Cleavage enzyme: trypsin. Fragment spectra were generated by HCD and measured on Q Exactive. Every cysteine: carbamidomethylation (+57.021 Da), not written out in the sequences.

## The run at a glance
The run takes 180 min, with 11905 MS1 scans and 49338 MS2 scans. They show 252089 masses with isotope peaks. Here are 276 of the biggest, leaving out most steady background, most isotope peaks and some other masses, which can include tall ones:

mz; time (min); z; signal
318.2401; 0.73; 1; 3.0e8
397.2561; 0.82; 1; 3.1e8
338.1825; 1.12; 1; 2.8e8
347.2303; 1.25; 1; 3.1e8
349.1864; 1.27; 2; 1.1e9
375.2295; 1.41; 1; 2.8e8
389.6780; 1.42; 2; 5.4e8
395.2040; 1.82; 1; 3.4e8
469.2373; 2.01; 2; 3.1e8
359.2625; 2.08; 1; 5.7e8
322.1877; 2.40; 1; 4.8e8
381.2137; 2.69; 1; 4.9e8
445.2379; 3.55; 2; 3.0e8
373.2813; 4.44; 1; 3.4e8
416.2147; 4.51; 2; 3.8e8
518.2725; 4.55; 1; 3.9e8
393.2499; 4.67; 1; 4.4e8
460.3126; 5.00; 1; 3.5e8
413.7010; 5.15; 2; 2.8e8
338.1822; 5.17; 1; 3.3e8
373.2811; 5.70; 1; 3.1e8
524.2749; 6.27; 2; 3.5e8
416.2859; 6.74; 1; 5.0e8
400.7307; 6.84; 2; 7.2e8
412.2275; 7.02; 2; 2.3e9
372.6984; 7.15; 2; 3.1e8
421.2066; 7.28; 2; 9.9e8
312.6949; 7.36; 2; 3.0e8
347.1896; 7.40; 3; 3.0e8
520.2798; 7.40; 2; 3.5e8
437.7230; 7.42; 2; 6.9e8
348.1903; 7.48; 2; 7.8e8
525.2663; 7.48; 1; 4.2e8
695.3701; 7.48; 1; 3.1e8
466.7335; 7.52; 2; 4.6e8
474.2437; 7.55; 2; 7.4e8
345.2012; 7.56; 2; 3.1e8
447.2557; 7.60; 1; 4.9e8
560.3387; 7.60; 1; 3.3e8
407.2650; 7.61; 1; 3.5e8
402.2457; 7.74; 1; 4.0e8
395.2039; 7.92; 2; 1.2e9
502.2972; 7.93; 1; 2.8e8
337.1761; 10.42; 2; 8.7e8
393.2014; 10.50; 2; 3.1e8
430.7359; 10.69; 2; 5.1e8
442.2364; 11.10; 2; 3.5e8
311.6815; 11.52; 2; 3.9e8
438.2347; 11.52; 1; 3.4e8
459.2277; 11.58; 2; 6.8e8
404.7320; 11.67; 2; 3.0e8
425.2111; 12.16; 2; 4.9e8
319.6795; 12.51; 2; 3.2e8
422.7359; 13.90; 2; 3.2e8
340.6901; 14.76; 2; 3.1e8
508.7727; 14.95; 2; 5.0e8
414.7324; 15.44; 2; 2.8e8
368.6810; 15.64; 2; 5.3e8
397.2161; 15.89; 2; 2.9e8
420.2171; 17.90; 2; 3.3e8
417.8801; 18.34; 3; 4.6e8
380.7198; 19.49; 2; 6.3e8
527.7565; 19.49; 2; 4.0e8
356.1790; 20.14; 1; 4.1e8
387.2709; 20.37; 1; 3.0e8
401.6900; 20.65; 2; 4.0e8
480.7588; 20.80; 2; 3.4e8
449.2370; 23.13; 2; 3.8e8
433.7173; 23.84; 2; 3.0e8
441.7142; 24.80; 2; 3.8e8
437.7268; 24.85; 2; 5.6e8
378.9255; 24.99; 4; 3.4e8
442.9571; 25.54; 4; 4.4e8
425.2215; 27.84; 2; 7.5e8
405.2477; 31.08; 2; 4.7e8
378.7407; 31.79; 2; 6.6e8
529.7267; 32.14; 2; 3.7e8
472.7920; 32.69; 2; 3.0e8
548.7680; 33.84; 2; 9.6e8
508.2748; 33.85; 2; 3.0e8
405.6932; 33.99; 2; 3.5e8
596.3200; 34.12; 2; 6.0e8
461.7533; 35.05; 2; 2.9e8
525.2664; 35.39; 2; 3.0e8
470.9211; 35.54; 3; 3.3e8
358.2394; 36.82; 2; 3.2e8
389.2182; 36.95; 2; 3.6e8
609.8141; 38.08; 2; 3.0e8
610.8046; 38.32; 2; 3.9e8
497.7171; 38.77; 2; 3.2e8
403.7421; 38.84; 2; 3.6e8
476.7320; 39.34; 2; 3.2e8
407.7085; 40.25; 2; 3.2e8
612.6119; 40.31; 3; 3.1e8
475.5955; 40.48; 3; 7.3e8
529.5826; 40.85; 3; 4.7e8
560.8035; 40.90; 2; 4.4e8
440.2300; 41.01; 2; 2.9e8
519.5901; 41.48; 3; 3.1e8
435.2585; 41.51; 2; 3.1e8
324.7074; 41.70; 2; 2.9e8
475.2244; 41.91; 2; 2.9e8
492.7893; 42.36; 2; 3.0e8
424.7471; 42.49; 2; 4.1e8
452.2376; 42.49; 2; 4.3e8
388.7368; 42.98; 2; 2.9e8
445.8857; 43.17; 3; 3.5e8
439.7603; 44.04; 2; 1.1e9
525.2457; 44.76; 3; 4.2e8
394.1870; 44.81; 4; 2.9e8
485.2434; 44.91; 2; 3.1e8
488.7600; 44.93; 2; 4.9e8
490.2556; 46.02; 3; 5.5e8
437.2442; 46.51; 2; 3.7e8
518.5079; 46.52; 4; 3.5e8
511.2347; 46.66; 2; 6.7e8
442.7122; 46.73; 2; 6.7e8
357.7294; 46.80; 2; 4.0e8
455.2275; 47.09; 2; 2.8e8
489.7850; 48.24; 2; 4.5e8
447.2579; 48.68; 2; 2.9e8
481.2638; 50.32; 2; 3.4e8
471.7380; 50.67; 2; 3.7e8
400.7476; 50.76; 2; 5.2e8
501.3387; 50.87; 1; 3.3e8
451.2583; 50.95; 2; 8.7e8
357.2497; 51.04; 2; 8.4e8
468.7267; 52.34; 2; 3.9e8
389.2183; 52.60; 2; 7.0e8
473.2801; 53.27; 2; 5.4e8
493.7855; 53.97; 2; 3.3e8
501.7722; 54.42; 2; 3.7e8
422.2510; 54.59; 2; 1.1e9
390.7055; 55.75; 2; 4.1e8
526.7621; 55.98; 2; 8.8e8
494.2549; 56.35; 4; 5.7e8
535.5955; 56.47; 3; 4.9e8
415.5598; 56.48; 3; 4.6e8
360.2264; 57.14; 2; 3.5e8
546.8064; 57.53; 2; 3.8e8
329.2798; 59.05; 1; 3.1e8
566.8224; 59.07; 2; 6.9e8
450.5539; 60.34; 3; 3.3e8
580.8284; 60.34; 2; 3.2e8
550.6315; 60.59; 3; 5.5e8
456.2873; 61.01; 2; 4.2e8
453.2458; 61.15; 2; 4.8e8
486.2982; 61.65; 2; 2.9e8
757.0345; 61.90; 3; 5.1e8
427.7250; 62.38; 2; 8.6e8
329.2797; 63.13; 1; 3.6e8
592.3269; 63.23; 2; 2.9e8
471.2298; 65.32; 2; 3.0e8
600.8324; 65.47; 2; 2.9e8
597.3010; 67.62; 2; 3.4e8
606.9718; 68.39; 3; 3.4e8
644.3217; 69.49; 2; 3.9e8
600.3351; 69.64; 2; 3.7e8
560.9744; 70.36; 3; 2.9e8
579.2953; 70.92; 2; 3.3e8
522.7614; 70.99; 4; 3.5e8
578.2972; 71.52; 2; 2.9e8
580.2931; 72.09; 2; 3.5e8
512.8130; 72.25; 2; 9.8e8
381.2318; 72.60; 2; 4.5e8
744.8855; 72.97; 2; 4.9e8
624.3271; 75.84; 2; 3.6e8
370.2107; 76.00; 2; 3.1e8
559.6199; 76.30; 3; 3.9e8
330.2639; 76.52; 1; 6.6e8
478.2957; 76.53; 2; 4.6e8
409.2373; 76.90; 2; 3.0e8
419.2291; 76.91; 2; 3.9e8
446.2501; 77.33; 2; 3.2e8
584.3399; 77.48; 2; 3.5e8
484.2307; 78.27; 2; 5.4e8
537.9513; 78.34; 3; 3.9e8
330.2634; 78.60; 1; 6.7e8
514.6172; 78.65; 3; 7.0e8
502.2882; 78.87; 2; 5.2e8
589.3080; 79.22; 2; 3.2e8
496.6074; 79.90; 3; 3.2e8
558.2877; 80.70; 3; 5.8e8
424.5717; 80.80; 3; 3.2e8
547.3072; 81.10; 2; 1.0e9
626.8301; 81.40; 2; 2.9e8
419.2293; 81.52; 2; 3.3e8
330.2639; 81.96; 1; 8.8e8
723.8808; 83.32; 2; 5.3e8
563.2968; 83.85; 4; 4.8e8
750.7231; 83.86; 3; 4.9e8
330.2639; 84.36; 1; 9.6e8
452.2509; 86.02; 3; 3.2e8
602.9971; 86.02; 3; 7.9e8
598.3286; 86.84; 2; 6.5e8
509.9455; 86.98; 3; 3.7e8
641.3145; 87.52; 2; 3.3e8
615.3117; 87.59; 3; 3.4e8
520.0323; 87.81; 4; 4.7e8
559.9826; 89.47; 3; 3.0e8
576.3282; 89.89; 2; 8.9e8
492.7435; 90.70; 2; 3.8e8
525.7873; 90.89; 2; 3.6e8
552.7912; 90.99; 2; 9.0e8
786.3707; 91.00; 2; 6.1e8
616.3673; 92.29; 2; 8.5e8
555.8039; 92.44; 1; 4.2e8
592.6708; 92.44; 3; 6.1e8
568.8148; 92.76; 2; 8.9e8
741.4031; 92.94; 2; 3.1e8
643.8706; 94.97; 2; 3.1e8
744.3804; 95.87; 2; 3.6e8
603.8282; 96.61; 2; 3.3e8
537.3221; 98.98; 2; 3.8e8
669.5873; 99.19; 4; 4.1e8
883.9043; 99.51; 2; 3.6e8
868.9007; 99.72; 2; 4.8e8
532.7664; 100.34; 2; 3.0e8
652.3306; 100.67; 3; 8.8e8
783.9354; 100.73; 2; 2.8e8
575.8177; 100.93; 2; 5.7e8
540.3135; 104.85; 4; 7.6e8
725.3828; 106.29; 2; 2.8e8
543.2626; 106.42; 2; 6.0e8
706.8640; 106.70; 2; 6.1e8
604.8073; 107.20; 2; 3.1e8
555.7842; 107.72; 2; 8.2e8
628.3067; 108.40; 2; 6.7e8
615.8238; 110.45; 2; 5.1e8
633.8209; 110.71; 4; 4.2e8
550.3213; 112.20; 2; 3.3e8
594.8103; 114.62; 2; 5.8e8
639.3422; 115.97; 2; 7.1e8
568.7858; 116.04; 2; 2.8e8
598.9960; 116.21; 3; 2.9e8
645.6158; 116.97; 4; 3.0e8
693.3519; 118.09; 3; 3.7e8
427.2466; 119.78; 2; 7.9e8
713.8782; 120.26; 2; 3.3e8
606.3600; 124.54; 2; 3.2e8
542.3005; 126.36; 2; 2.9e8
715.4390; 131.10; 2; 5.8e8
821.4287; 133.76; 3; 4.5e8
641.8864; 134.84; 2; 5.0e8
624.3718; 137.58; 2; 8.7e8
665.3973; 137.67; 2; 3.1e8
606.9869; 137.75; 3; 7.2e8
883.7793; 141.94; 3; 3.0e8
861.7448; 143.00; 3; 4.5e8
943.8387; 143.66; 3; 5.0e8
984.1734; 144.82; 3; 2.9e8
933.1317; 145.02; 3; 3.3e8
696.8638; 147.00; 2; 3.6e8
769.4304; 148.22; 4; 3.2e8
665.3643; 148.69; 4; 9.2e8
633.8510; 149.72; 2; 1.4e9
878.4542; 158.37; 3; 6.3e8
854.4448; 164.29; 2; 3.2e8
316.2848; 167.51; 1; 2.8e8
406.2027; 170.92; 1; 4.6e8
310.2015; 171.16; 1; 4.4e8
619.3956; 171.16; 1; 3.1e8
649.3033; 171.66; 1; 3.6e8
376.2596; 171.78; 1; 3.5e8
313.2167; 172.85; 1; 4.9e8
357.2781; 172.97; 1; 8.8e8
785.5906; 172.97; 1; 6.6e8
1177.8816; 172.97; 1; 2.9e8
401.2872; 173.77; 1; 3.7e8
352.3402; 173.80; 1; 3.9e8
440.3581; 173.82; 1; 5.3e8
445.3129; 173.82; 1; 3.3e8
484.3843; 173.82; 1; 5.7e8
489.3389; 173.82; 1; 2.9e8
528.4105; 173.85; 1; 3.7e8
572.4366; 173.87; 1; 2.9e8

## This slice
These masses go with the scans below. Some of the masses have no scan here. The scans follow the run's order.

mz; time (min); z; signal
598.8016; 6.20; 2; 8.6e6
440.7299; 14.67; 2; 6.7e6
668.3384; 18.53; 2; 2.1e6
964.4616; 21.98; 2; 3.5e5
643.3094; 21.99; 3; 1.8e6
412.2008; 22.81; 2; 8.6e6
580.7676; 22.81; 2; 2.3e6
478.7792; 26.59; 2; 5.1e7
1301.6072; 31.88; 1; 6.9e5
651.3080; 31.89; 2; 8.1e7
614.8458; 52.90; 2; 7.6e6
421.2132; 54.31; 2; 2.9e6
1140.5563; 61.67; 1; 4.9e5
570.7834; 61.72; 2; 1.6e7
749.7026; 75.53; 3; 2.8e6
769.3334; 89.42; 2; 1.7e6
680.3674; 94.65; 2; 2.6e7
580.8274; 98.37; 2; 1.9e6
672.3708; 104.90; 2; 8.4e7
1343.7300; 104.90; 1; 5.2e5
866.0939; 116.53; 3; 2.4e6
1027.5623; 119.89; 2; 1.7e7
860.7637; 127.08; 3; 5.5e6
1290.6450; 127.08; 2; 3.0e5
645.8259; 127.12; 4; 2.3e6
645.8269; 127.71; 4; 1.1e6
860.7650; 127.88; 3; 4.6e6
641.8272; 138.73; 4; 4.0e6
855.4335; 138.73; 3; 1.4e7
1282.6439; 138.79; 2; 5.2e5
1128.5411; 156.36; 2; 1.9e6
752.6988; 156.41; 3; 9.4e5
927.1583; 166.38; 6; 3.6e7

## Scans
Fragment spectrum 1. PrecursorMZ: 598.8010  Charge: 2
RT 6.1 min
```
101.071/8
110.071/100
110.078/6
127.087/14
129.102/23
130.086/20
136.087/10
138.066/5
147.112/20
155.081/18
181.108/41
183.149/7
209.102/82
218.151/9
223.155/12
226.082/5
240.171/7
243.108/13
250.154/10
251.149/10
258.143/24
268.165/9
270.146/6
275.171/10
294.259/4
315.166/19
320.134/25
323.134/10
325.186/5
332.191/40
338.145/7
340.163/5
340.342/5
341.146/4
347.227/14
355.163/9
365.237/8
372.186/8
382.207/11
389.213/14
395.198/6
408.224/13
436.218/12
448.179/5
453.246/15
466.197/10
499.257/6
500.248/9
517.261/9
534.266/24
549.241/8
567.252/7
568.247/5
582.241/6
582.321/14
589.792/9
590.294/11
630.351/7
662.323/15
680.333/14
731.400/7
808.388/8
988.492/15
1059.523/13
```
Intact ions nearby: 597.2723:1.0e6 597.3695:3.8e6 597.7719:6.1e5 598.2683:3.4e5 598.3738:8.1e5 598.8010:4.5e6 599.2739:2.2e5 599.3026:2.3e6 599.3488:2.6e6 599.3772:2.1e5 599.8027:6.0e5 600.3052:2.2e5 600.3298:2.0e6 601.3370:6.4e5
Fragment annotation:
101.07  Imm-Q
110.07  Imm-H
129.10  y1-H2O
130.09  y1-NH3
147.11  y1
181.11  a2
209.10  b2
243.11  internal QN
258.14  y2-NH3
275.17  y2
320.13  b3-H2O
338.15  b3
372.19  y3-NH3
389.21  y3
466.20  b4
499.26  y4-H2O
500.25  y4-NH3
517.26  y4
549.24  b5-H2O
567.25  b5
589.79  prec-H2O^2
590.29  prec-NH3^2
630.35  y5
662.32  b6-H2O
680.33  b6
731.40  y6
808.39  b7
988.49  y8
1059.52  y9
Putative peptide: HAEQTLQNQK
Confidence in the match: 99%

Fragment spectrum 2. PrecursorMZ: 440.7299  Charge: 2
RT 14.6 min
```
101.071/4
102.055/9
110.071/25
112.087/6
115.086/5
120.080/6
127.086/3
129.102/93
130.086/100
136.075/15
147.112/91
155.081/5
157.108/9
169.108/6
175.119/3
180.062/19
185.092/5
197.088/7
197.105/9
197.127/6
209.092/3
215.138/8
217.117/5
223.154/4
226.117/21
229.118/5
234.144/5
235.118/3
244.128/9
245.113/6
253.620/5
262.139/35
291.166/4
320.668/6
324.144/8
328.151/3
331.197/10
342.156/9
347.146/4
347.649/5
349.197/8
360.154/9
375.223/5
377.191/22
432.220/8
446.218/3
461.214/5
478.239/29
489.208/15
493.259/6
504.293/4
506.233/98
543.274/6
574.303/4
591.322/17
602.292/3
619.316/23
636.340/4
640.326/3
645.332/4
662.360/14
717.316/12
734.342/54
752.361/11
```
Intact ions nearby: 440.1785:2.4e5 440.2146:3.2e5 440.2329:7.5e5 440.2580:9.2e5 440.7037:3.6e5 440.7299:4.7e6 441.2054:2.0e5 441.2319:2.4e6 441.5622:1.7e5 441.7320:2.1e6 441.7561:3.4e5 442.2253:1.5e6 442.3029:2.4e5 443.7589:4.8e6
Fragment annotation:
102.06  Imm-E
112.09  Imm-R-NH3
129.10  y1-H2O
130.09  y1-NH3
136.08  Imm-Y
147.11  y1
197.11  b2-NH3
229.12  internal LD
244.13  y2-H2O
245.11  y2-NH3
253.62  b4^2
262.14  y2
349.20  a3
375.22  y3
377.19  b3
478.24  a4
489.21  b4-NH3
506.23  b4
591.32  a5
602.29  b5-NH3
619.32  b5
717.32  b6-NH3
734.34  b6
Putative peptide: RGYELDK
Confidence in the match: 90%

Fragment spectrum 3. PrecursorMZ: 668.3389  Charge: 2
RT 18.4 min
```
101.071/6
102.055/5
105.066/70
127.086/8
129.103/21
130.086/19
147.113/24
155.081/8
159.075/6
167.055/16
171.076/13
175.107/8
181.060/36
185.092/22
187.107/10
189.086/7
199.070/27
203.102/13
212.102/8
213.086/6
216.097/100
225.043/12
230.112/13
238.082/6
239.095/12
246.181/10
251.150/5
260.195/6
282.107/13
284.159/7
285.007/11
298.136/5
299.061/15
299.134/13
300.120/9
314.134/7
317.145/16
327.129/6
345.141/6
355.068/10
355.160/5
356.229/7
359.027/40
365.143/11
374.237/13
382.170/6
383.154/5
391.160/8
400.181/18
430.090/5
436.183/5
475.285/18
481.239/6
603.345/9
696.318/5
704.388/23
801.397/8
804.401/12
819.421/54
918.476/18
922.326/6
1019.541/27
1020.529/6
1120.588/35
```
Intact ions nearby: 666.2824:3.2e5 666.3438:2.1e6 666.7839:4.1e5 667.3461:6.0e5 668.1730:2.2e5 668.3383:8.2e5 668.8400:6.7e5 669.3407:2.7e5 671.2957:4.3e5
Fragment annotation:
101.07  Imm-Q
129.10  y1-H2O
130.09  y1-NH3
147.11  y1
175.11  internal TT-CO
185.09  internal TT-H2O
199.07  b2-NH3
203.10  internal TT
212.10  internal QT-H2O
216.10  b2
230.11  internal QT
246.18  y2
299.13  b3-H2O
300.12  b3-NH3
317.15  b3
327.13  internal DTQ-H2O
345.14  internal DTQ
356.23  y3-H2O
374.24  y3
400.18  b4-H2O
475.29  y4
603.35  y5
704.39  y6
801.40  y7-H2O
819.42  y7
918.48  y8
1019.54  y9
1120.59  y10
Putative peptide: SQTTVDTQTQVK
Confidence in the match: 99%

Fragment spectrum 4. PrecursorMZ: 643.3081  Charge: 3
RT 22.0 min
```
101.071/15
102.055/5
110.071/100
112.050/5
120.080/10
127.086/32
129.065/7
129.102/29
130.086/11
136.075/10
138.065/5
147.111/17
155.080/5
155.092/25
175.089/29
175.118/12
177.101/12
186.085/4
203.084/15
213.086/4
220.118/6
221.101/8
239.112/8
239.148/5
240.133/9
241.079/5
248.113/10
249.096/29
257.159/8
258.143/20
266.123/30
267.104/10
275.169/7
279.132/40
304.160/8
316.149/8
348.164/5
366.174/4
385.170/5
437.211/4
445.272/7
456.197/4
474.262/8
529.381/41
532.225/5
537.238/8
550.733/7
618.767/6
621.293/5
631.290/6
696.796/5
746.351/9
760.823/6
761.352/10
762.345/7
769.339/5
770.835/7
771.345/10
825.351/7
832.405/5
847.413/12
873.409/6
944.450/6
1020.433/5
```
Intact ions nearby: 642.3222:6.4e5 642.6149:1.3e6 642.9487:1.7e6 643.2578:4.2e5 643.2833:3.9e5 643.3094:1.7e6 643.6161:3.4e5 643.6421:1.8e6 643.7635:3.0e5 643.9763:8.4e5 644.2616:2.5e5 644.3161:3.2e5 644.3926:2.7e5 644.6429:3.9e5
Fragment annotation:
101.07  Imm-Q
102.06  Imm-E
110.07  Imm-H
129.10  y1-H2O
130.09  y1-NH3
147.11  y1
248.11  b2-H2O
249.10  b2-NH3
257.16  y2-H2O
258.14  y2-NH3
266.12  b2
275.17  y2
316.15  b5^2
348.16  internal HEV-H2O
366.17  internal HEV
385.17  b3-H2O
437.21  b7^2
445.27  y4
532.23  b4
631.29  b5
770.84  b14^2
847.41  y8
873.41  b7
944.45  b8
Putative peptide: HQHEVIEAHTGEDGIQK
Confidence in the match: 99%

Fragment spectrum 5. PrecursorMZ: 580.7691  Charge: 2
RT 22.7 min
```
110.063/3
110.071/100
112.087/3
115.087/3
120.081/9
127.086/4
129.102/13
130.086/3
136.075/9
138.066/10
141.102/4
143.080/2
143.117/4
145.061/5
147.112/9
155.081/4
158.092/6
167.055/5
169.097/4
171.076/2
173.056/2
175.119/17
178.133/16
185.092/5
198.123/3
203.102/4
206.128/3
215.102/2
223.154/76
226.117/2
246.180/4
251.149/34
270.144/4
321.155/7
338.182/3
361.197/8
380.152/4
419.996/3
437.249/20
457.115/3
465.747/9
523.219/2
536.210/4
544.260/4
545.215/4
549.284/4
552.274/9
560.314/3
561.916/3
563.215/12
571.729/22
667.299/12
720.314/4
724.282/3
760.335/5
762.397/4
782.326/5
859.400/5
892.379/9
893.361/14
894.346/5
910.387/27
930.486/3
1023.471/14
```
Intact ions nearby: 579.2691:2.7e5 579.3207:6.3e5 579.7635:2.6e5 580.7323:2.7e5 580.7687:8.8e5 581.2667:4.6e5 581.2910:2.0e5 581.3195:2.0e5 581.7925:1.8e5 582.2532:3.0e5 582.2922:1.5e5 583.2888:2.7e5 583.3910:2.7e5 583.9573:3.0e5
Fragment annotation:
110.07  Imm-H
112.09  Imm-R-NH3
136.08  Imm-Y
158.09  y1-NH3
175.12  y1
215.10  internal DV
223.15  a2
251.15  b2
321.16  y2-NH3
338.18  y2
361.20  b3-H2O
437.25  y3
552.27  y4
667.30  y5
724.28  b6
782.33  y6
892.38  y7-H2O
893.36  y7-NH3
910.39  y7
1023.47  y8
Putative peptide: HIQDDDVYR
Confidence in the match: 99%

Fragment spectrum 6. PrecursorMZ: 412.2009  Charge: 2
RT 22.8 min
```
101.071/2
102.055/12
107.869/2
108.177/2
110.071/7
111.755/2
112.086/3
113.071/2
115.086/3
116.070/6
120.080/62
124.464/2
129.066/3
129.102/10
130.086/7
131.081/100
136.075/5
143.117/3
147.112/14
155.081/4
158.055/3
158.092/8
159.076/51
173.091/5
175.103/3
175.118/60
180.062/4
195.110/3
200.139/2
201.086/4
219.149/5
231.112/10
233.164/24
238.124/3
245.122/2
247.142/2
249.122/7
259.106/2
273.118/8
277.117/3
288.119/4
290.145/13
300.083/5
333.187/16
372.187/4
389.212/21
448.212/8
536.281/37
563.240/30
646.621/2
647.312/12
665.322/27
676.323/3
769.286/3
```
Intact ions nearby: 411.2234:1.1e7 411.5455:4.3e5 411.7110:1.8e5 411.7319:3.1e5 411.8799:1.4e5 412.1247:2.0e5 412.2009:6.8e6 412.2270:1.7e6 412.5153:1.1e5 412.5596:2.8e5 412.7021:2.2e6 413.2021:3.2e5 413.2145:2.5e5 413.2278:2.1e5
Fragment annotation:
102.06  Imm-E
112.09  Imm-R-NH3
120.08  Imm-F
131.08  a2
158.09  y1-NH3
159.08  b2
173.09  internal AE-CO
175.12  y1
201.09  internal AE
219.15  internal FV-CO
247.14  internal FV
249.12  internal EF-CO
259.11  internal EF-H2O
273.12  y2-NH3
277.12  internal EF
288.12  b3
290.15  y2
372.19  y3-NH3
389.21  y3
536.28  y4
647.31  y5-H2O
665.32  y5
Putative peptide: SAEFVDR
Confidence in the match: 85%
Other contenders: another sequence or form (15%)

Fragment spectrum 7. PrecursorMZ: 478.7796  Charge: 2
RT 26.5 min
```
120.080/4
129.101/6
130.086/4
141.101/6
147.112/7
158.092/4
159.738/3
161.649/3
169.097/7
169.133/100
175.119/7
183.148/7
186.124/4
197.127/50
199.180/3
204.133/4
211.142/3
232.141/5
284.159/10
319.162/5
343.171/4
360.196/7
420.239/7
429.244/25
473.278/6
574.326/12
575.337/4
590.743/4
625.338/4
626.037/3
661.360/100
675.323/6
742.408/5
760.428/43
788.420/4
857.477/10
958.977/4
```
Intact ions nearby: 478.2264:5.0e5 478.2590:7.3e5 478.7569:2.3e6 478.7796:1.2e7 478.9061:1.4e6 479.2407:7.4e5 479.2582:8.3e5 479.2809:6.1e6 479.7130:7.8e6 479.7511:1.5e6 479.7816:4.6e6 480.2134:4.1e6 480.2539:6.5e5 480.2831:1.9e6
Fragment annotation:
158.09  y1-NH3
169.13  a2
175.12  y1
197.13  b2
232.14  y2
284.16  internal PVS
343.17  y3-NH3
360.20  y3
420.24  y8-H2O^2
429.24  y8^2
473.28  y4
574.33  y5
661.36  y6
742.41  y7-H2O
760.43  y7
857.48  y8
Putative peptide: VPVSTIQGR
Confidence in the match: 99%

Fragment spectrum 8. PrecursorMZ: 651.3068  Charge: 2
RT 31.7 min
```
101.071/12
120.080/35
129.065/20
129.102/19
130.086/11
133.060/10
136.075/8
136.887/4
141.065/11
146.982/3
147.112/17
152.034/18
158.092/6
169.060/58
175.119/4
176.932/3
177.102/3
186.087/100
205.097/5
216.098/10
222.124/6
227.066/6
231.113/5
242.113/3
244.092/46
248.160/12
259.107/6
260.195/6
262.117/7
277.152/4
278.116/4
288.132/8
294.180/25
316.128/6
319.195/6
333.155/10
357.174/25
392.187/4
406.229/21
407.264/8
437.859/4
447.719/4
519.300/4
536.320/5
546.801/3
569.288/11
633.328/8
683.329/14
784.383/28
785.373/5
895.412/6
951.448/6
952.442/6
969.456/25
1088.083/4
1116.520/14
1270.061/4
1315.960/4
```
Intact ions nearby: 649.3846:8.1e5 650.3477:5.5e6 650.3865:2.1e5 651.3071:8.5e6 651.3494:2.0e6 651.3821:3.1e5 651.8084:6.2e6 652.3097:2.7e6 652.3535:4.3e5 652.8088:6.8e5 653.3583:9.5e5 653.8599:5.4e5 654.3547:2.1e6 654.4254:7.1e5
Fragment annotation:
101.07  Imm-Q
120.08  Imm-F
129.10  y1-H2O
130.09  y1-NH3
136.08  Imm-Y
147.11  y1
158.09  a2
169.06  b2-NH3
177.10  internal FG-CO
186.09  b2
205.10  internal FG
216.10  internal TN
248.16  y2
316.13  b3-NH3
319.20  y3
333.16  b3
406.23  y4
447.72  y8-H2O^2
569.29  y5
683.33  y6
784.38  y7
895.41  y8-NH3
951.45  y9-H2O
952.44  y9-NH3
969.46  y9
1116.52  y10
Putative peptide: GQFGQTNYSATK
Confidence in the match: 99%

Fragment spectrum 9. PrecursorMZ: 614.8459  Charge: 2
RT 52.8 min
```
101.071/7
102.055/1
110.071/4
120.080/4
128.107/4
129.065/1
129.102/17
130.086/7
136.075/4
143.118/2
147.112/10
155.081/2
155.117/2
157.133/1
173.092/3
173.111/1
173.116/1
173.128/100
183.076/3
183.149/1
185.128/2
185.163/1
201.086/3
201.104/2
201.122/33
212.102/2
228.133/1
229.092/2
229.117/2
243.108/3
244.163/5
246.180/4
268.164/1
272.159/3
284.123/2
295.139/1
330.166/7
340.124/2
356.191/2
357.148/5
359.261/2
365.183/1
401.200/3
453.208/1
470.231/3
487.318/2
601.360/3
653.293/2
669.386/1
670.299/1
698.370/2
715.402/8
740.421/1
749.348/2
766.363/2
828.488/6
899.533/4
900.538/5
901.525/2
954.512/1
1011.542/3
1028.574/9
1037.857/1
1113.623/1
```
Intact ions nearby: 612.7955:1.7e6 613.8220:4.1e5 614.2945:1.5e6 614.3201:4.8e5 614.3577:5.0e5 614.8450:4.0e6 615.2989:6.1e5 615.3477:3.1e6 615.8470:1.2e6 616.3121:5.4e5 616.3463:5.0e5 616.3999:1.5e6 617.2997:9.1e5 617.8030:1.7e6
Fragment annotation:
101.07  Imm-Q
102.06  Imm-E
129.10  y1-H2O
130.09  y1-NH3
147.11  y1
157.13  internal AI-CO
173.09  internal EA-CO
173.13  a2
183.08  internal EA-H2O
185.13  internal AI
201.09  internal EA
201.12  b2
228.13  internal IN
229.09  internal NN
229.12  internal VE
243.11  internal NQ
246.18  y2
330.17  b3
356.19  internal NQL
357.15  internal NNQ
359.26  y3
401.20  b4
470.23  internal INNQ
487.32  y4
601.36  y5
698.37  y6-NH3
715.40  y6
828.49  y7
899.53  y8
900.54  y8+i
1011.54  y9-NH3
1028.57  y9
Putative peptide: TVEAINNQLVK
Confidence in the match: 99%

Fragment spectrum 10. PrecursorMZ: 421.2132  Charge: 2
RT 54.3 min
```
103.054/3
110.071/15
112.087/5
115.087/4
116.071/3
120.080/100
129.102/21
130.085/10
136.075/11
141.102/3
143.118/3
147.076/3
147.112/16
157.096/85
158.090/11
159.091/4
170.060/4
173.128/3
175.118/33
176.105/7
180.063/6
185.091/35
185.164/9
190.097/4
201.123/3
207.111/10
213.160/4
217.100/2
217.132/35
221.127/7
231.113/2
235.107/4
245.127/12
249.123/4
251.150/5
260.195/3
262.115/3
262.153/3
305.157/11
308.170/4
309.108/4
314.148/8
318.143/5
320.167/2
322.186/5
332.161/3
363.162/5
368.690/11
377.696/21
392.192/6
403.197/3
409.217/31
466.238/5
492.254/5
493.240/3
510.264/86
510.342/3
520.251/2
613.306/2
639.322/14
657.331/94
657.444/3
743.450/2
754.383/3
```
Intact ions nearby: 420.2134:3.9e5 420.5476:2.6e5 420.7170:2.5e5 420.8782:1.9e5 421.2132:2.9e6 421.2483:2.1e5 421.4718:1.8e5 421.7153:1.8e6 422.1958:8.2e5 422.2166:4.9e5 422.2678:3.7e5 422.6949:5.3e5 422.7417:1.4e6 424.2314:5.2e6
Fragment annotation:
112.09  Imm-R-NH3
120.08  Imm-F
157.10  a2
158.09  y1-NH3
175.12  y1
185.09  b2
207.11  internal SF-CO
217.13  internal PF-CO
221.13  internal FT-CO
231.11  internal FT-H2O
235.11  internal SF
245.13  internal PF
249.12  internal FT
305.16  y2-NH3
314.15  b3-H2O
320.17  y5-H2O^2
322.19  y2
332.16  b3
368.69  y6-H2O^2
377.70  y6^2
392.19  y3-NH3
409.22  y3
492.25  y4-H2O
493.24  y4-NH3
510.26  y4
639.32  y5-H2O
657.33  y5
754.38  y6
Putative peptide: SPFTSFR
Confidence in the match: 99%

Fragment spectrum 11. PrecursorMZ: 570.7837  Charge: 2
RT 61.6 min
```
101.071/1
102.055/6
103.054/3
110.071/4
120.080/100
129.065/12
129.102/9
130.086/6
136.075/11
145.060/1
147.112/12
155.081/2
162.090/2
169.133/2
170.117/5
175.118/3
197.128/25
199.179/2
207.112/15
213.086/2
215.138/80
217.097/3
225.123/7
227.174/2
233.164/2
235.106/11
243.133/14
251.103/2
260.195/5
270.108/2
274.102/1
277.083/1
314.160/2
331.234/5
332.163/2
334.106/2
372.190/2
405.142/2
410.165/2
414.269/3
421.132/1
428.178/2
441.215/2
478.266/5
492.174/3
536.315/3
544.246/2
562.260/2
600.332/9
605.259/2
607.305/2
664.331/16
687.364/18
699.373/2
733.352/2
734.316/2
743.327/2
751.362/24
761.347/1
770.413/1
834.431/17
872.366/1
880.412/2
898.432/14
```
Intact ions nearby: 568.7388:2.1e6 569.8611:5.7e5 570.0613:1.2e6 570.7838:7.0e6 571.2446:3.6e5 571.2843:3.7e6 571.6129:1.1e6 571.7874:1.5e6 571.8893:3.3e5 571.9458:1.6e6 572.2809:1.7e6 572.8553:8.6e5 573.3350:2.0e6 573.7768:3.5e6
Fragment annotation:
102.06  a1
120.08  Imm-F
129.10  y1-H2O
130.09  y1-NH3
145.06  internal SG
147.11  y1
207.11  internal FS-CO
215.14  a2
217.10  internal FS-H2O
225.12  b2-H2O
235.11  internal FS
243.13  b2
260.20  y2
274.10  internal SGE
277.08  internal EM[Oxidation]
331.23  y3
332.16  internal M[Oxidation]AL
334.11  internal GEM[Oxidation]
372.19  b3-H2O
405.14  internal GEM[Oxidation]A
414.27  y4-CH4SO
478.27  y4
600.33  y6-CH4SO
607.31  y5
664.33  y6
687.36  y7-CH4SO
733.35  y7-H2O
751.36  y7
834.43  y8-CH4SO
880.41  y8-H2O
898.43  y8
Putative peptide: EIFSGEM[Oxidation]ALK
Confidence in the match: 99%

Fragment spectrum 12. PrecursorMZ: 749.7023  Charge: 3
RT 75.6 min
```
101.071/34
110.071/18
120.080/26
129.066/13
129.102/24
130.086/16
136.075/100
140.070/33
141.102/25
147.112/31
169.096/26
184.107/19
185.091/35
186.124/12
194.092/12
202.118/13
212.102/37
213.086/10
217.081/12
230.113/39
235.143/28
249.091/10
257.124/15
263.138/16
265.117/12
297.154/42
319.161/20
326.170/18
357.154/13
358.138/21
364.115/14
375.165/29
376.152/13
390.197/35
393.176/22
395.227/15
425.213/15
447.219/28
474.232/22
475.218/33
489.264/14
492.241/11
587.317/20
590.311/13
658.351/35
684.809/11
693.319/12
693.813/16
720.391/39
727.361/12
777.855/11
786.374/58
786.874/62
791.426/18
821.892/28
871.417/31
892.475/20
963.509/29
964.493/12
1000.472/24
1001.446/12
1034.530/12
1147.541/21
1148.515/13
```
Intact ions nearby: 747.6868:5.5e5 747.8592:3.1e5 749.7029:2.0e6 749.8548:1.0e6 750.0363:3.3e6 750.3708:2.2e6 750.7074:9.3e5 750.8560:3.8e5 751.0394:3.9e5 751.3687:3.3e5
Fragment annotation:
101.07  a1
110.07  Imm-H
120.08  Imm-F
129.07  internal AG
129.10  y1-H2O
130.09  y1-NH3
136.08  Imm-Y
141.10  internal AP-CO
147.11  y1
169.10  internal AP
202.12  a2
212.10  b2-H2O
213.09  b2-NH3
230.11  b2
235.14  internal YV-CO
257.12  internal QQ
263.14  internal YV
265.12  internal TY
297.15  internal PAQ
319.16  y3
375.17  b3-H2O
376.15  b3-NH3
390.20  y4
393.18  b3
425.21  internal PAQQ
474.23  b4-H2O
475.22  b4-NH3
489.26  y5
492.24  b4
587.32  b5-H2O
590.31  y6
658.35  b6-H2O
693.32  y13-H2O^2
693.81  y13-NH3^2
727.36  y7
777.86  y15-NH3^2
786.37  y15^2
786.87  y15^2+i
821.89  y16^2
871.42  y9
1000.47  y10
1147.54  y11
Putative peptide: QTYVIAPAQQFEGSHTVAGDK
Confidence in the match: 99%

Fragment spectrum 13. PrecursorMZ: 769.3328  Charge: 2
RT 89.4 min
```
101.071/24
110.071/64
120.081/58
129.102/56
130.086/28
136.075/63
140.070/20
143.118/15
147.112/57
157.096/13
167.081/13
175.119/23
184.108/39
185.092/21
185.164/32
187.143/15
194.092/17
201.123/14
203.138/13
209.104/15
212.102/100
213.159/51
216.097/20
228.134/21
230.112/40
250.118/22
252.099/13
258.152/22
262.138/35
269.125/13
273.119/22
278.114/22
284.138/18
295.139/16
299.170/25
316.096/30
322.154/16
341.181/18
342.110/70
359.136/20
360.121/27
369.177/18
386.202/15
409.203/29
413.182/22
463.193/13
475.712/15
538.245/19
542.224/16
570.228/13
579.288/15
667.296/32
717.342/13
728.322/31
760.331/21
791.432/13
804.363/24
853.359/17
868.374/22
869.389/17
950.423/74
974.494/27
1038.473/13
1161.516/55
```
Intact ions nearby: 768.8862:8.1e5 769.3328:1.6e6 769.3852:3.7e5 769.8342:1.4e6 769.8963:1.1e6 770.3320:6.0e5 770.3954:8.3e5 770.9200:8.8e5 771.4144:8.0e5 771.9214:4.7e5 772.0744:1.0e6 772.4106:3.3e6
Fragment annotation:
101.07  a1
120.08  Imm-F
129.10  y1-H2O
130.09  y1-NH3
147.11  y1
212.10  b2-H2O
230.11  b2
262.14  y2
359.14  b3-H2O
360.12  b3-NH3
409.20  y3
413.18  internal PWE
475.71  y7^2
538.25  y4
542.22  internal PWEE
570.23  b5-H2O
667.30  y5
760.33  prec-H2O^2
853.36  y6
950.42  y7
1161.52  y9
Putative peptide: QTM[Oxidation]PNPWEEFDK
Confidence in the match: 99%

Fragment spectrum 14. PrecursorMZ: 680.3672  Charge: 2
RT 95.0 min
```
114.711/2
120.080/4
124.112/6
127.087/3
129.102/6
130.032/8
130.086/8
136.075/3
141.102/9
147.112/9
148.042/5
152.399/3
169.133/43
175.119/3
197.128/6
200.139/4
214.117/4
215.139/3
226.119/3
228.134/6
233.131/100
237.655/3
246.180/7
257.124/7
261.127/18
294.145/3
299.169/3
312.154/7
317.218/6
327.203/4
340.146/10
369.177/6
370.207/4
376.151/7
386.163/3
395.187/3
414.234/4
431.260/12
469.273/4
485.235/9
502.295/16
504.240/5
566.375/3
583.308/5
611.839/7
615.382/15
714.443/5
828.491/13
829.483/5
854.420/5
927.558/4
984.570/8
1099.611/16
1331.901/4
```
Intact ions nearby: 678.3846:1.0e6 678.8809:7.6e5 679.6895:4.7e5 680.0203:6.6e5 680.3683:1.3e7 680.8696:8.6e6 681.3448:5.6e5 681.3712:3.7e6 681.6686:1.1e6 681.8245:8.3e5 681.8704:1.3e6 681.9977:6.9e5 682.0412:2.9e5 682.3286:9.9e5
Fragment annotation:
129.10  y1-H2O
130.09  y1-NH3
147.11  y1
197.13  b2-CH4SO
214.12  internal VN
233.13  a2
246.18  y2
257.12  internal ANA
261.13  b2
299.17  internal LAN
312.15  b3-CH4SO
317.22  y3
327.20  internal NVL
369.18  b4-CH4SO
370.21  internal GVNV
376.15  b3
386.16  internal DGVN
414.23  y4-NH3
431.26  y4
502.30  y5
615.38  y6
714.44  y7
828.49  y8
927.56  y9
984.57  y10
1099.61  y11
Putative peptide: M[Oxidation]IDGVNVLANAVK
Confidence in the match: 99%

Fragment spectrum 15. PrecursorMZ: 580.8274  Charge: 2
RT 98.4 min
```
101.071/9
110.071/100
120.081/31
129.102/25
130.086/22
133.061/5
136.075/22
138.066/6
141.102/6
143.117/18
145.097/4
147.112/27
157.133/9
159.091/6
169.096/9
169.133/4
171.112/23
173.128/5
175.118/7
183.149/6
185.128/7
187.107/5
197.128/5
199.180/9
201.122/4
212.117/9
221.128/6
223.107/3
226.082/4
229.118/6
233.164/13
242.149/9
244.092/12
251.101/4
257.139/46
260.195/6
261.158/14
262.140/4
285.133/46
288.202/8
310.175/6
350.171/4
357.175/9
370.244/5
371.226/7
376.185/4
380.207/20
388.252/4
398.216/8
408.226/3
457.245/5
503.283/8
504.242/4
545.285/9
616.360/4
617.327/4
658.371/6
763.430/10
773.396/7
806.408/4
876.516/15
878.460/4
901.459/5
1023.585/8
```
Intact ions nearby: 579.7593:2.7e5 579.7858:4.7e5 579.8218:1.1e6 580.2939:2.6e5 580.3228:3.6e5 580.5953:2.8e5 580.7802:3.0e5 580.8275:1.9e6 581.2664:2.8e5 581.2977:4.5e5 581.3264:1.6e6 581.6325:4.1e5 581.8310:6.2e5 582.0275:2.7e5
Fragment annotation: nothing assigned
Putative peptide: no confident match

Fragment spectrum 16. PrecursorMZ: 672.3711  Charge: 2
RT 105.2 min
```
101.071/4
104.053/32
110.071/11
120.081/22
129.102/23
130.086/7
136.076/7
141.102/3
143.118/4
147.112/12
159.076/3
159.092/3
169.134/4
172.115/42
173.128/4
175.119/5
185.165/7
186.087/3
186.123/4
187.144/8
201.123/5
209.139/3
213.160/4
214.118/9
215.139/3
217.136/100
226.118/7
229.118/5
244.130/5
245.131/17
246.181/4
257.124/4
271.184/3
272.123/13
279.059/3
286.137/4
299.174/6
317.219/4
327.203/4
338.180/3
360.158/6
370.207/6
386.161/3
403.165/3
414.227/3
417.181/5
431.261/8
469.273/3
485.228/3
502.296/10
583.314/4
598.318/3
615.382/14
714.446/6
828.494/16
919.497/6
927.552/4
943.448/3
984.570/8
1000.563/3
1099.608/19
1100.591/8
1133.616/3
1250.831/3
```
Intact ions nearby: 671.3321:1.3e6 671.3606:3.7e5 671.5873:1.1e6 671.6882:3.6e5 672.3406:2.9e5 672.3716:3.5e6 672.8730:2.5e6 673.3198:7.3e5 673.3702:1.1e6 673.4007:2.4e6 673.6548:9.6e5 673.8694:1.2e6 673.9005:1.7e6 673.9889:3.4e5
Relative to scan 14, the neutral mass is about 15.99 Da lighter. The peaks in common include that scan's y4, y5, y6, y7, y8, y9, y10 and y11. Shifted by that mass: scan 14's b2 to 245.13, b3 to 360.16.
Fragment annotation:
104.05  Imm-M
129.10  y1-H2O
130.09  y1-NH3
147.11  y1
185.17  internal VL-CO
186.09  internal AN
186.12  internal VN-CO
201.12  internal ID-CO
213.16  internal VL
214.12  internal VN
217.14  a2
229.12  internal ID
245.13  b2
246.18  y2
257.12  internal ANA
272.12  internal DGV
286.14  internal IDG
317.22  y3
327.20  internal NVL
360.16  b3
370.21  internal GVNV
414.23  y4-NH3
417.18  b4
431.26  y4
502.30  y5
615.38  y6
714.45  y7
828.49  y8
927.55  y9
984.57  y10
1099.61  y11
Putative peptide: MIDGVNVLANAVK
Confidence in the match: 99%

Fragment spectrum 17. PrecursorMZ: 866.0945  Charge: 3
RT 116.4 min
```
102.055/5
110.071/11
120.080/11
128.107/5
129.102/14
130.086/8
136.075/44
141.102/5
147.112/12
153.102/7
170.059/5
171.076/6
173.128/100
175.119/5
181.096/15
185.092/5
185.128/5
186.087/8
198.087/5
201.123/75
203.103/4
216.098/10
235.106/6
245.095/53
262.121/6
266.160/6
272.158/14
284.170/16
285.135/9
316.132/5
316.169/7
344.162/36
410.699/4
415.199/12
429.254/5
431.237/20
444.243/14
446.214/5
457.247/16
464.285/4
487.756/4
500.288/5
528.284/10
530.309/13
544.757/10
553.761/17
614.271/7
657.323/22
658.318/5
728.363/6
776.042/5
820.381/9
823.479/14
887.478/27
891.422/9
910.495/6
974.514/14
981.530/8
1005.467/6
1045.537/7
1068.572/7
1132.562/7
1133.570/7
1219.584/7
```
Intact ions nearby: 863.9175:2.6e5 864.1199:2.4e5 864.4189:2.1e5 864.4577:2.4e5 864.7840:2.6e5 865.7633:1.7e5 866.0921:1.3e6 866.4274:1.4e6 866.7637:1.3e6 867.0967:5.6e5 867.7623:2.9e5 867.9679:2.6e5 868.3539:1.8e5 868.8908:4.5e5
Fragment annotation:
102.06  Imm-E
110.07  Imm-H
120.08  Imm-F
129.10  y1-H2O
130.09  y1-NH3
136.08  Imm-Y
147.11  y1
173.13  a2
185.09  internal SP
185.13  internal IA
186.09  internal AN
198.09  internal NT-H2O
201.12  b2
216.10  internal NT
235.11  internal YA
245.10  internal PM[Oxidation]
266.16  y2-H2O
272.16  b3
284.17  y2
285.14  internal FH
316.13  internal APM[Oxidation]
344.16  internal PM[Oxidation]V
415.20  internal APM[Oxidation]V
431.24  y3
444.24  y7^2
457.25  internal PM[Oxidation]VL
487.76  y8^2
528.28  internal PM[Oxidation]VLA
530.31  y4
657.32  internal PM[Oxidation]VLAE
823.48  y7-CH4SO
887.48  y7
974.51  y8
1045.54  y9
1068.57  y10-CH4SO
1132.56  y10
1133.57  y10+i
Putative peptide: SIAPM[Oxidation]VLAEYANTSSASPM[Oxidation]IVFHK
Confidence in the match: 90%

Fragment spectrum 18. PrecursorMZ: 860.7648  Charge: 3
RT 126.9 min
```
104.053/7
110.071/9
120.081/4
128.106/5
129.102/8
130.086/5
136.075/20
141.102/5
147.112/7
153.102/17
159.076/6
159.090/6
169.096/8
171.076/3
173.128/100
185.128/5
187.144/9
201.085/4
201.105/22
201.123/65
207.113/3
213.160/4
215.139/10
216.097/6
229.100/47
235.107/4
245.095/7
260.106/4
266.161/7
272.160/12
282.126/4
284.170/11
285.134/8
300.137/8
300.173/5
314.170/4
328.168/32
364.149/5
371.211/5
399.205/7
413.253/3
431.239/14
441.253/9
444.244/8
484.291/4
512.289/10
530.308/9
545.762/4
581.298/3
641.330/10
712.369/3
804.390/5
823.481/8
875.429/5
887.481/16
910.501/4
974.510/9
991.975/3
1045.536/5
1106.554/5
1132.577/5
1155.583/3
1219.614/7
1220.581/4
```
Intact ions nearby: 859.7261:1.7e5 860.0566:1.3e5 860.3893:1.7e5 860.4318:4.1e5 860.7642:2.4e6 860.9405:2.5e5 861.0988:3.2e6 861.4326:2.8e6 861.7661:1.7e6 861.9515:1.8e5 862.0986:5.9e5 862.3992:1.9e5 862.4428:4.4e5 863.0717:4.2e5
Against scan 17, the neutral mass is about 15.99 Da lighter. Shared peaks include that scan's y2, y3, y4, y7, y7^2, y8, y9 and y10.
Fragment annotation:
104.05  Imm-M
110.07  Imm-H
120.08  Imm-F
129.10  y1-H2O
130.09  y1-NH3
136.08  Imm-Y
141.10  internal AP-CO
147.11  y1
159.08  internal SA
169.10  internal AP
173.13  a2
185.13  internal IA
201.09  internal AE
201.11  internal PM-CO
201.12  b2
207.11  internal YA-CO
213.16  internal VL
216.10  internal NT
229.10  internal PM
235.11  internal YA
245.10  internal PM[Oxidation]
266.16  y2-H2O
272.16  b3
284.17  y2
285.13  internal FH
300.14  internal APM
314.17  internal LAE
328.17  internal PMV
364.15  internal AEY
399.21  internal APMV
431.24  y3
441.25  internal PMVL
444.24  y7^2
512.29  internal PMVLA
530.31  y4
641.33  internal PMVLAE
823.48  y7-CH4SO
887.48  y7
974.51  y8
1045.54  y9
1106.55  y20^2
1132.58  y10
1219.61  y11
Putative peptide: SIAPMVLAEYANTSSASPM[Oxidation]IVFHK
Confidence in the match: 99%

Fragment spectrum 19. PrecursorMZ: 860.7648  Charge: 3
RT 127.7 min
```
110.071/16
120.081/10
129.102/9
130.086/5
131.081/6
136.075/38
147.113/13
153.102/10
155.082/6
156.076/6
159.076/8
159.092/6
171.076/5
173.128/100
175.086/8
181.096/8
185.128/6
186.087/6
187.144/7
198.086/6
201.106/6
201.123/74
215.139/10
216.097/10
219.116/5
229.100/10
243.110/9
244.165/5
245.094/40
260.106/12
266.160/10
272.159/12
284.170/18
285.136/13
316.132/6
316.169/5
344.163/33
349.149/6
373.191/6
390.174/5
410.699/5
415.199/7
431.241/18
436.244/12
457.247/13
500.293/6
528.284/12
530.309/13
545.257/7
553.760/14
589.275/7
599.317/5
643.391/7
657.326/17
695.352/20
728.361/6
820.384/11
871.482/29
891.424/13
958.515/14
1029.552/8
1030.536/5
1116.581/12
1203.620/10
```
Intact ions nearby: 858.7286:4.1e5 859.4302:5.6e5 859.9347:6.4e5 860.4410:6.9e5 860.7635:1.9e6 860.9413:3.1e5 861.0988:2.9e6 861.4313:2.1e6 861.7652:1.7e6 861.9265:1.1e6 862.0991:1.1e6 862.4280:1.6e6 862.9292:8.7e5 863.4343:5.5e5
Same precursor as scan 18. A modification may sit on another residue here, which would move the fragments between the two sites. The peaks in common include scan 18's b2, b3, y1, y2, y3 and y4.
Fragment annotation:
110.07  Imm-H
120.08  Imm-F
129.10  y1-H2O
130.09  y1-NH3
131.08  internal SA-CO
136.08  Imm-Y
147.11  y1
159.08  internal SA
173.13  a2
185.13  internal IA
186.09  internal AN
198.09  internal NT-H2O
201.11  internal PM-CO
201.12  b2
216.10  internal NT
229.10  internal PM
244.17  a3
245.09  internal PM[Oxidation]
266.16  y2-H2O
272.16  b3
284.17  y2
285.14  internal FH
316.13  internal APM[Oxidation]
344.16  internal PM[Oxidation]V
349.15  internal YAN
415.20  internal APM[Oxidation]V
431.24  y3
436.24  y7^2
457.25  internal PM[Oxidation]VL
528.28  internal PM[Oxidation]VLA
530.31  y4
643.39  y5
657.33  internal PM[Oxidation]VLAE
871.48  y7
891.42  y16^2
958.52  y8
1029.55  y9
1116.58  y10
1203.62  y11
Putative peptide: SIAPM[Oxidation]VLAEYANTSSASPMIVFHK
Confidence in the match: 99%

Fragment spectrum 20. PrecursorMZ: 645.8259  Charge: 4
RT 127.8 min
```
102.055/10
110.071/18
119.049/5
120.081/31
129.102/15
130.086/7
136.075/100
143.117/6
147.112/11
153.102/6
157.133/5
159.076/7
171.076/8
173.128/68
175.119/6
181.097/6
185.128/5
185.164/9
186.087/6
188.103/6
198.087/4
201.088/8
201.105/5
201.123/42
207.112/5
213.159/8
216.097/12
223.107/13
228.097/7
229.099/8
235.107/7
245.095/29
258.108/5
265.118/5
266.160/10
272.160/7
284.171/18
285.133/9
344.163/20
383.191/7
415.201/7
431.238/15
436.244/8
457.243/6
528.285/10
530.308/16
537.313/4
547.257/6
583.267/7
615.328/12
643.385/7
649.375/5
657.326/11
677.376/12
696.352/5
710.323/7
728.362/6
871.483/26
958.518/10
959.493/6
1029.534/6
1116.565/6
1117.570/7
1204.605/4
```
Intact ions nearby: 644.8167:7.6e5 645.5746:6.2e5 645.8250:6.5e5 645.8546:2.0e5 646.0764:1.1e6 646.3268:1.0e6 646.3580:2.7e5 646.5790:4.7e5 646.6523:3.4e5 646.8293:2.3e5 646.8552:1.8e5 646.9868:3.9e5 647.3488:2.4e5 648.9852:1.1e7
Same neutral mass as scan 18, in a different charge state. A modification may sit on another residue here, which would move the fragments between the two sites. The peaks in common include scan 18's b2, b3, y1, y2, y3 and y4.
Fragment annotation:
102.06  Imm-E
110.07  Imm-H
120.08  Imm-F
129.10  y1-H2O
130.09  y1-NH3
136.08  Imm-Y
147.11  y1
157.13  internal IA-CO
159.08  internal SA
173.13  a2
185.13  internal IA
185.16  internal VL-CO
186.09  internal AN
188.10  internal NT-CO
198.09  internal NT-H2O
201.09  internal AE
201.11  internal PM-CO
201.12  b2
207.11  internal YA-CO
213.16  internal VL
216.10  internal NT
229.10  internal PM
235.11  internal YA
245.10  internal PM[Oxidation]
266.16  y2-H2O
272.16  b3
284.17  y2
285.13  internal FH
344.16  internal PM[Oxidation]V
415.20  internal APM[Oxidation]V
431.24  y3
436.24  y7^2
457.24  internal PM[Oxidation]VL
528.29  internal PM[Oxidation]VLA
530.31  y4
643.39  y5
657.33  internal PM[Oxidation]VLAE
871.48  y7
958.52  y8
1116.57  y10
1117.57  y10+i
Putative peptide: SIAPM[Oxidation]VLAEYANTSSASPMIVFHK
Confidence in the match: 90%

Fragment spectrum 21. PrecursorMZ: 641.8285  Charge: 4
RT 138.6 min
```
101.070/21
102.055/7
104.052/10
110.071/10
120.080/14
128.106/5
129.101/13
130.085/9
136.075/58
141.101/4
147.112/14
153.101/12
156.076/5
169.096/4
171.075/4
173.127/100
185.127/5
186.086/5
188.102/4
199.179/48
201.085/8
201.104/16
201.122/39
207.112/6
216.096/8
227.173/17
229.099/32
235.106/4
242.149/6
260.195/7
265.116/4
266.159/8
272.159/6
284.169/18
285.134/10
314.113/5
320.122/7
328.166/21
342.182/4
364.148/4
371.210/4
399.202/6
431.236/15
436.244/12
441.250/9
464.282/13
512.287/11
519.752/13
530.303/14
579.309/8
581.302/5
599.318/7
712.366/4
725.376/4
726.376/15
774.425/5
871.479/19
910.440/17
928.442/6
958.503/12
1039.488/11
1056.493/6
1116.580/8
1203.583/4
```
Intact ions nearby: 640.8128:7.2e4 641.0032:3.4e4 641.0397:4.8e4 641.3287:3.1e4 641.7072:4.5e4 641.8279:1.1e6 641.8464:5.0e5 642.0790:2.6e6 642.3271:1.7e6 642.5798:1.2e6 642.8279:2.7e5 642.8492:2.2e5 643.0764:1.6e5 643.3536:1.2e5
Against scan 18, this peptide measures about 15.99 Da lighter. Recurring here: scan 18's b2, b3, y1, y2, y3 and y4. Shifted by that mass, divided by the ion's charge: that scan's y7 to 871.48, y7^2 to 436.24, y8 to 958.50, y10 to 1116.58.
Fragment annotation:
102.06  Imm-E
104.05  Imm-M
110.07  Imm-H
120.08  Imm-F
129.10  y1-H2O
130.09  y1-NH3
136.08  Imm-Y
141.10  internal AP-CO
147.11  y1
169.10  internal AP
173.13  a2
185.13  internal IA
186.09  internal AN
188.10  internal NT-CO
201.09  internal AE
201.10  internal PM-CO
201.12  b2
207.11  internal YA-CO
216.10  internal NT
229.10  internal PM
235.11  internal YA
266.16  y2-H2O
272.16  b3
284.17  y2
285.13  internal FH
328.17  internal PMV
342.18  internal PMI
364.15  internal AEY
399.20  internal APMV
431.24  y3
436.24  y7^2
441.25  internal PMVL
512.29  internal PMVLA
530.30  y4
581.30  b6-H2O
599.32  b6
725.38  internal PMIVFH
774.43  y6
871.48  y7
958.50  y8
1116.58  y10
Putative peptide: SIAPMVLAEYANTSSASPMIVFHK
Confidence in the match: 90%

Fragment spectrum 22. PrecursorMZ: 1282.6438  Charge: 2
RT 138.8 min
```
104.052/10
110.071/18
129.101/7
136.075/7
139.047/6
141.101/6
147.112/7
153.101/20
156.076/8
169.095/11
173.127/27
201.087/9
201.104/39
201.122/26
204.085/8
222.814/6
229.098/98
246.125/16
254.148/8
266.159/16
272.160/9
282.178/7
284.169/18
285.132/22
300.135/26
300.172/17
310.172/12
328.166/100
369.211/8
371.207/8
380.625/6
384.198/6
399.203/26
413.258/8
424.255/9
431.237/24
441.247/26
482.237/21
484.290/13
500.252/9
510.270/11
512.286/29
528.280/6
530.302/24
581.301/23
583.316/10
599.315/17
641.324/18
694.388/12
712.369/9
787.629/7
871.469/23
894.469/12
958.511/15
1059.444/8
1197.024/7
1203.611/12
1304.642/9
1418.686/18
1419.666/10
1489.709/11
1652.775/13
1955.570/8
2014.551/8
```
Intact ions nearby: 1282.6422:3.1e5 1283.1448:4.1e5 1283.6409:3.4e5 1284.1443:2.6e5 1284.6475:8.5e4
Same neutral mass as scan 21, at another charge and at about the same time. Recurring here: that scan's b3, b6, y1, y2, y3, y4, y7 and y8.
Fragment annotation:
104.05  Imm-M
110.07  Imm-H
129.10  y1-H2O
136.08  Imm-Y
147.11  y1
173.13  a2
201.12  b2
254.15  b3-H2O
266.16  y2-H2O
272.16  b3
282.18  internal IAP
284.17  y2
300.14  internal APM
328.17  internal PMV
369.21  b4
384.20  internal VFH
399.20  internal APMV
431.24  y3
441.25  internal PMVL
482.24  b5-H2O
500.25  b5
512.29  internal PMVLA
530.30  y4
581.30  b6-H2O
599.32  b6
641.32  internal PMVLAE
694.39  b7-H2O
871.47  y7
894.47  b9-H2O
958.51  y8
1203.61  y11
1304.64  y12
1418.69  y13
1489.71  y14
1652.78  y15
Putative peptide: SIAPMVLAEYANTSSASPMIVFHK
Confidence in the match: 99%

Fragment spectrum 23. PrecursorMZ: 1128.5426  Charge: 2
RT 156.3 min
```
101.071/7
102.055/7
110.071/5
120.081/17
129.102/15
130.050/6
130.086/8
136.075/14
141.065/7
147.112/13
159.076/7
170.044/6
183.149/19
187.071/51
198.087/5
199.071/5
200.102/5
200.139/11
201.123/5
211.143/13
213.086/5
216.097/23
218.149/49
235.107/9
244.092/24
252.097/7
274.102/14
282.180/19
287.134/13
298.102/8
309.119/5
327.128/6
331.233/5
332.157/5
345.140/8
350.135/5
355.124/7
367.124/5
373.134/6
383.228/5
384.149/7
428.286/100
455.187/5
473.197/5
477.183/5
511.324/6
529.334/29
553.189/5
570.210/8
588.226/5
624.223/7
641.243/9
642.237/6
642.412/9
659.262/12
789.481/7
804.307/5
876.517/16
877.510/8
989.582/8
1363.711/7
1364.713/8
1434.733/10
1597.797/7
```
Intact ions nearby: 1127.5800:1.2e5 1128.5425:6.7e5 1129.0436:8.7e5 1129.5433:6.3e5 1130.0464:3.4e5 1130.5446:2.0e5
Fragment annotation:
101.07  Imm-Q
102.06  Imm-E
120.08  Imm-F
129.10  y1-H2O
130.09  y1-NH3
136.08  Imm-Y
147.11  y1
159.08  a2
183.15  internal PI-CO
187.07  b2
200.10  internal QA
200.14  y2-H2O
201.12  y2-NH3
211.14  internal PI
216.10  a3
218.15  y2
235.11  internal AY
244.09  b3
274.10  internal GES
282.18  internal PIA
287.13  internal SQA
331.23  y3
345.14  a4
350.14  internal YAD
355.12  b4-H2O
373.13  b4
383.23  internal TPIA
428.29  y4
511.32  y5-H2O
529.33  y5
570.21  b6-H2O
588.23  b6
642.24  b7-NH3
642.41  y6
659.26  b7
789.48  y7
804.31  b8-H2O
876.52  y8
Putative peptide: GEGESQAYADQMLSFLTPIAK
Confidence in the match: 99%

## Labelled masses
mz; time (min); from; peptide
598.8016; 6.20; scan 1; HAEQTLQNQK
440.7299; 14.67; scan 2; RGYELDK
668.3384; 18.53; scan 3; SQTTVDTQTQVK
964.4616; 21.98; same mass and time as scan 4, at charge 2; HQHEVIEAHTGEDGIQK
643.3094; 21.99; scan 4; HQHEVIEAHTGEDGIQK
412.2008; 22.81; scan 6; SAEFVDR
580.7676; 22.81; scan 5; HIQDDDVYR
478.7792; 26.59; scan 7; VPVSTIQGR
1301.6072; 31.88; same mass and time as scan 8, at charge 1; GQFGQTNYSATK
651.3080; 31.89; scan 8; GQFGQTNYSATK
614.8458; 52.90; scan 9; TVEAINNQLVK
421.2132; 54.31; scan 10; SPFTSFR
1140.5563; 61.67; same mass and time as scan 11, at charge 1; EIFSGEM[Oxidation]ALK
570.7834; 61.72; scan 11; EIFSGEM[Oxidation]ALK
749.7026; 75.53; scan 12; QTYVIAPAQQFEGSHTVAGDK
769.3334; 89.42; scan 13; QTM[Oxidation]PNPWEEFDK
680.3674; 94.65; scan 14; M[Oxidation]IDGVNVLANAVK
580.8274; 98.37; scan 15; unknown
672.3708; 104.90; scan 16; MIDGVNVLANAVK
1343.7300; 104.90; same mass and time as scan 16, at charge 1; MIDGVNVLANAVK
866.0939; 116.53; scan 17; SIAPM[Oxidation]VLAEYANTSSASPM[Oxidation]IVFHK
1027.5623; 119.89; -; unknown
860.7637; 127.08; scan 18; SIAPMVLAEYANTSSASPM[Oxidation]IVFHK
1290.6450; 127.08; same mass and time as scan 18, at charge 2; SIAPMVLAEYANTSSASPM[Oxidation]IVFHK
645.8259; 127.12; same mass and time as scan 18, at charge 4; SIAPMVLAEYANTSSASPM[Oxidation]IVFHK
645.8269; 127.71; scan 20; SIAPM[Oxidation]VLAEYANTSSASPMIVFHK
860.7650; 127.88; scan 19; SIAPM[Oxidation]VLAEYANTSSASPMIVFHK
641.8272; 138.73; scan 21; SIAPMVLAEYANTSSASPMIVFHK
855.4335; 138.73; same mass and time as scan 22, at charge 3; SIAPMVLAEYANTSSASPMIVFHK
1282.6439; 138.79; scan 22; SIAPMVLAEYANTSSASPMIVFHK
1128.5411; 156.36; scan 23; GEGESQAYADQMLSFLTPIAK
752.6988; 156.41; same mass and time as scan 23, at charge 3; GEGESQAYADQMLSFLTPIAK
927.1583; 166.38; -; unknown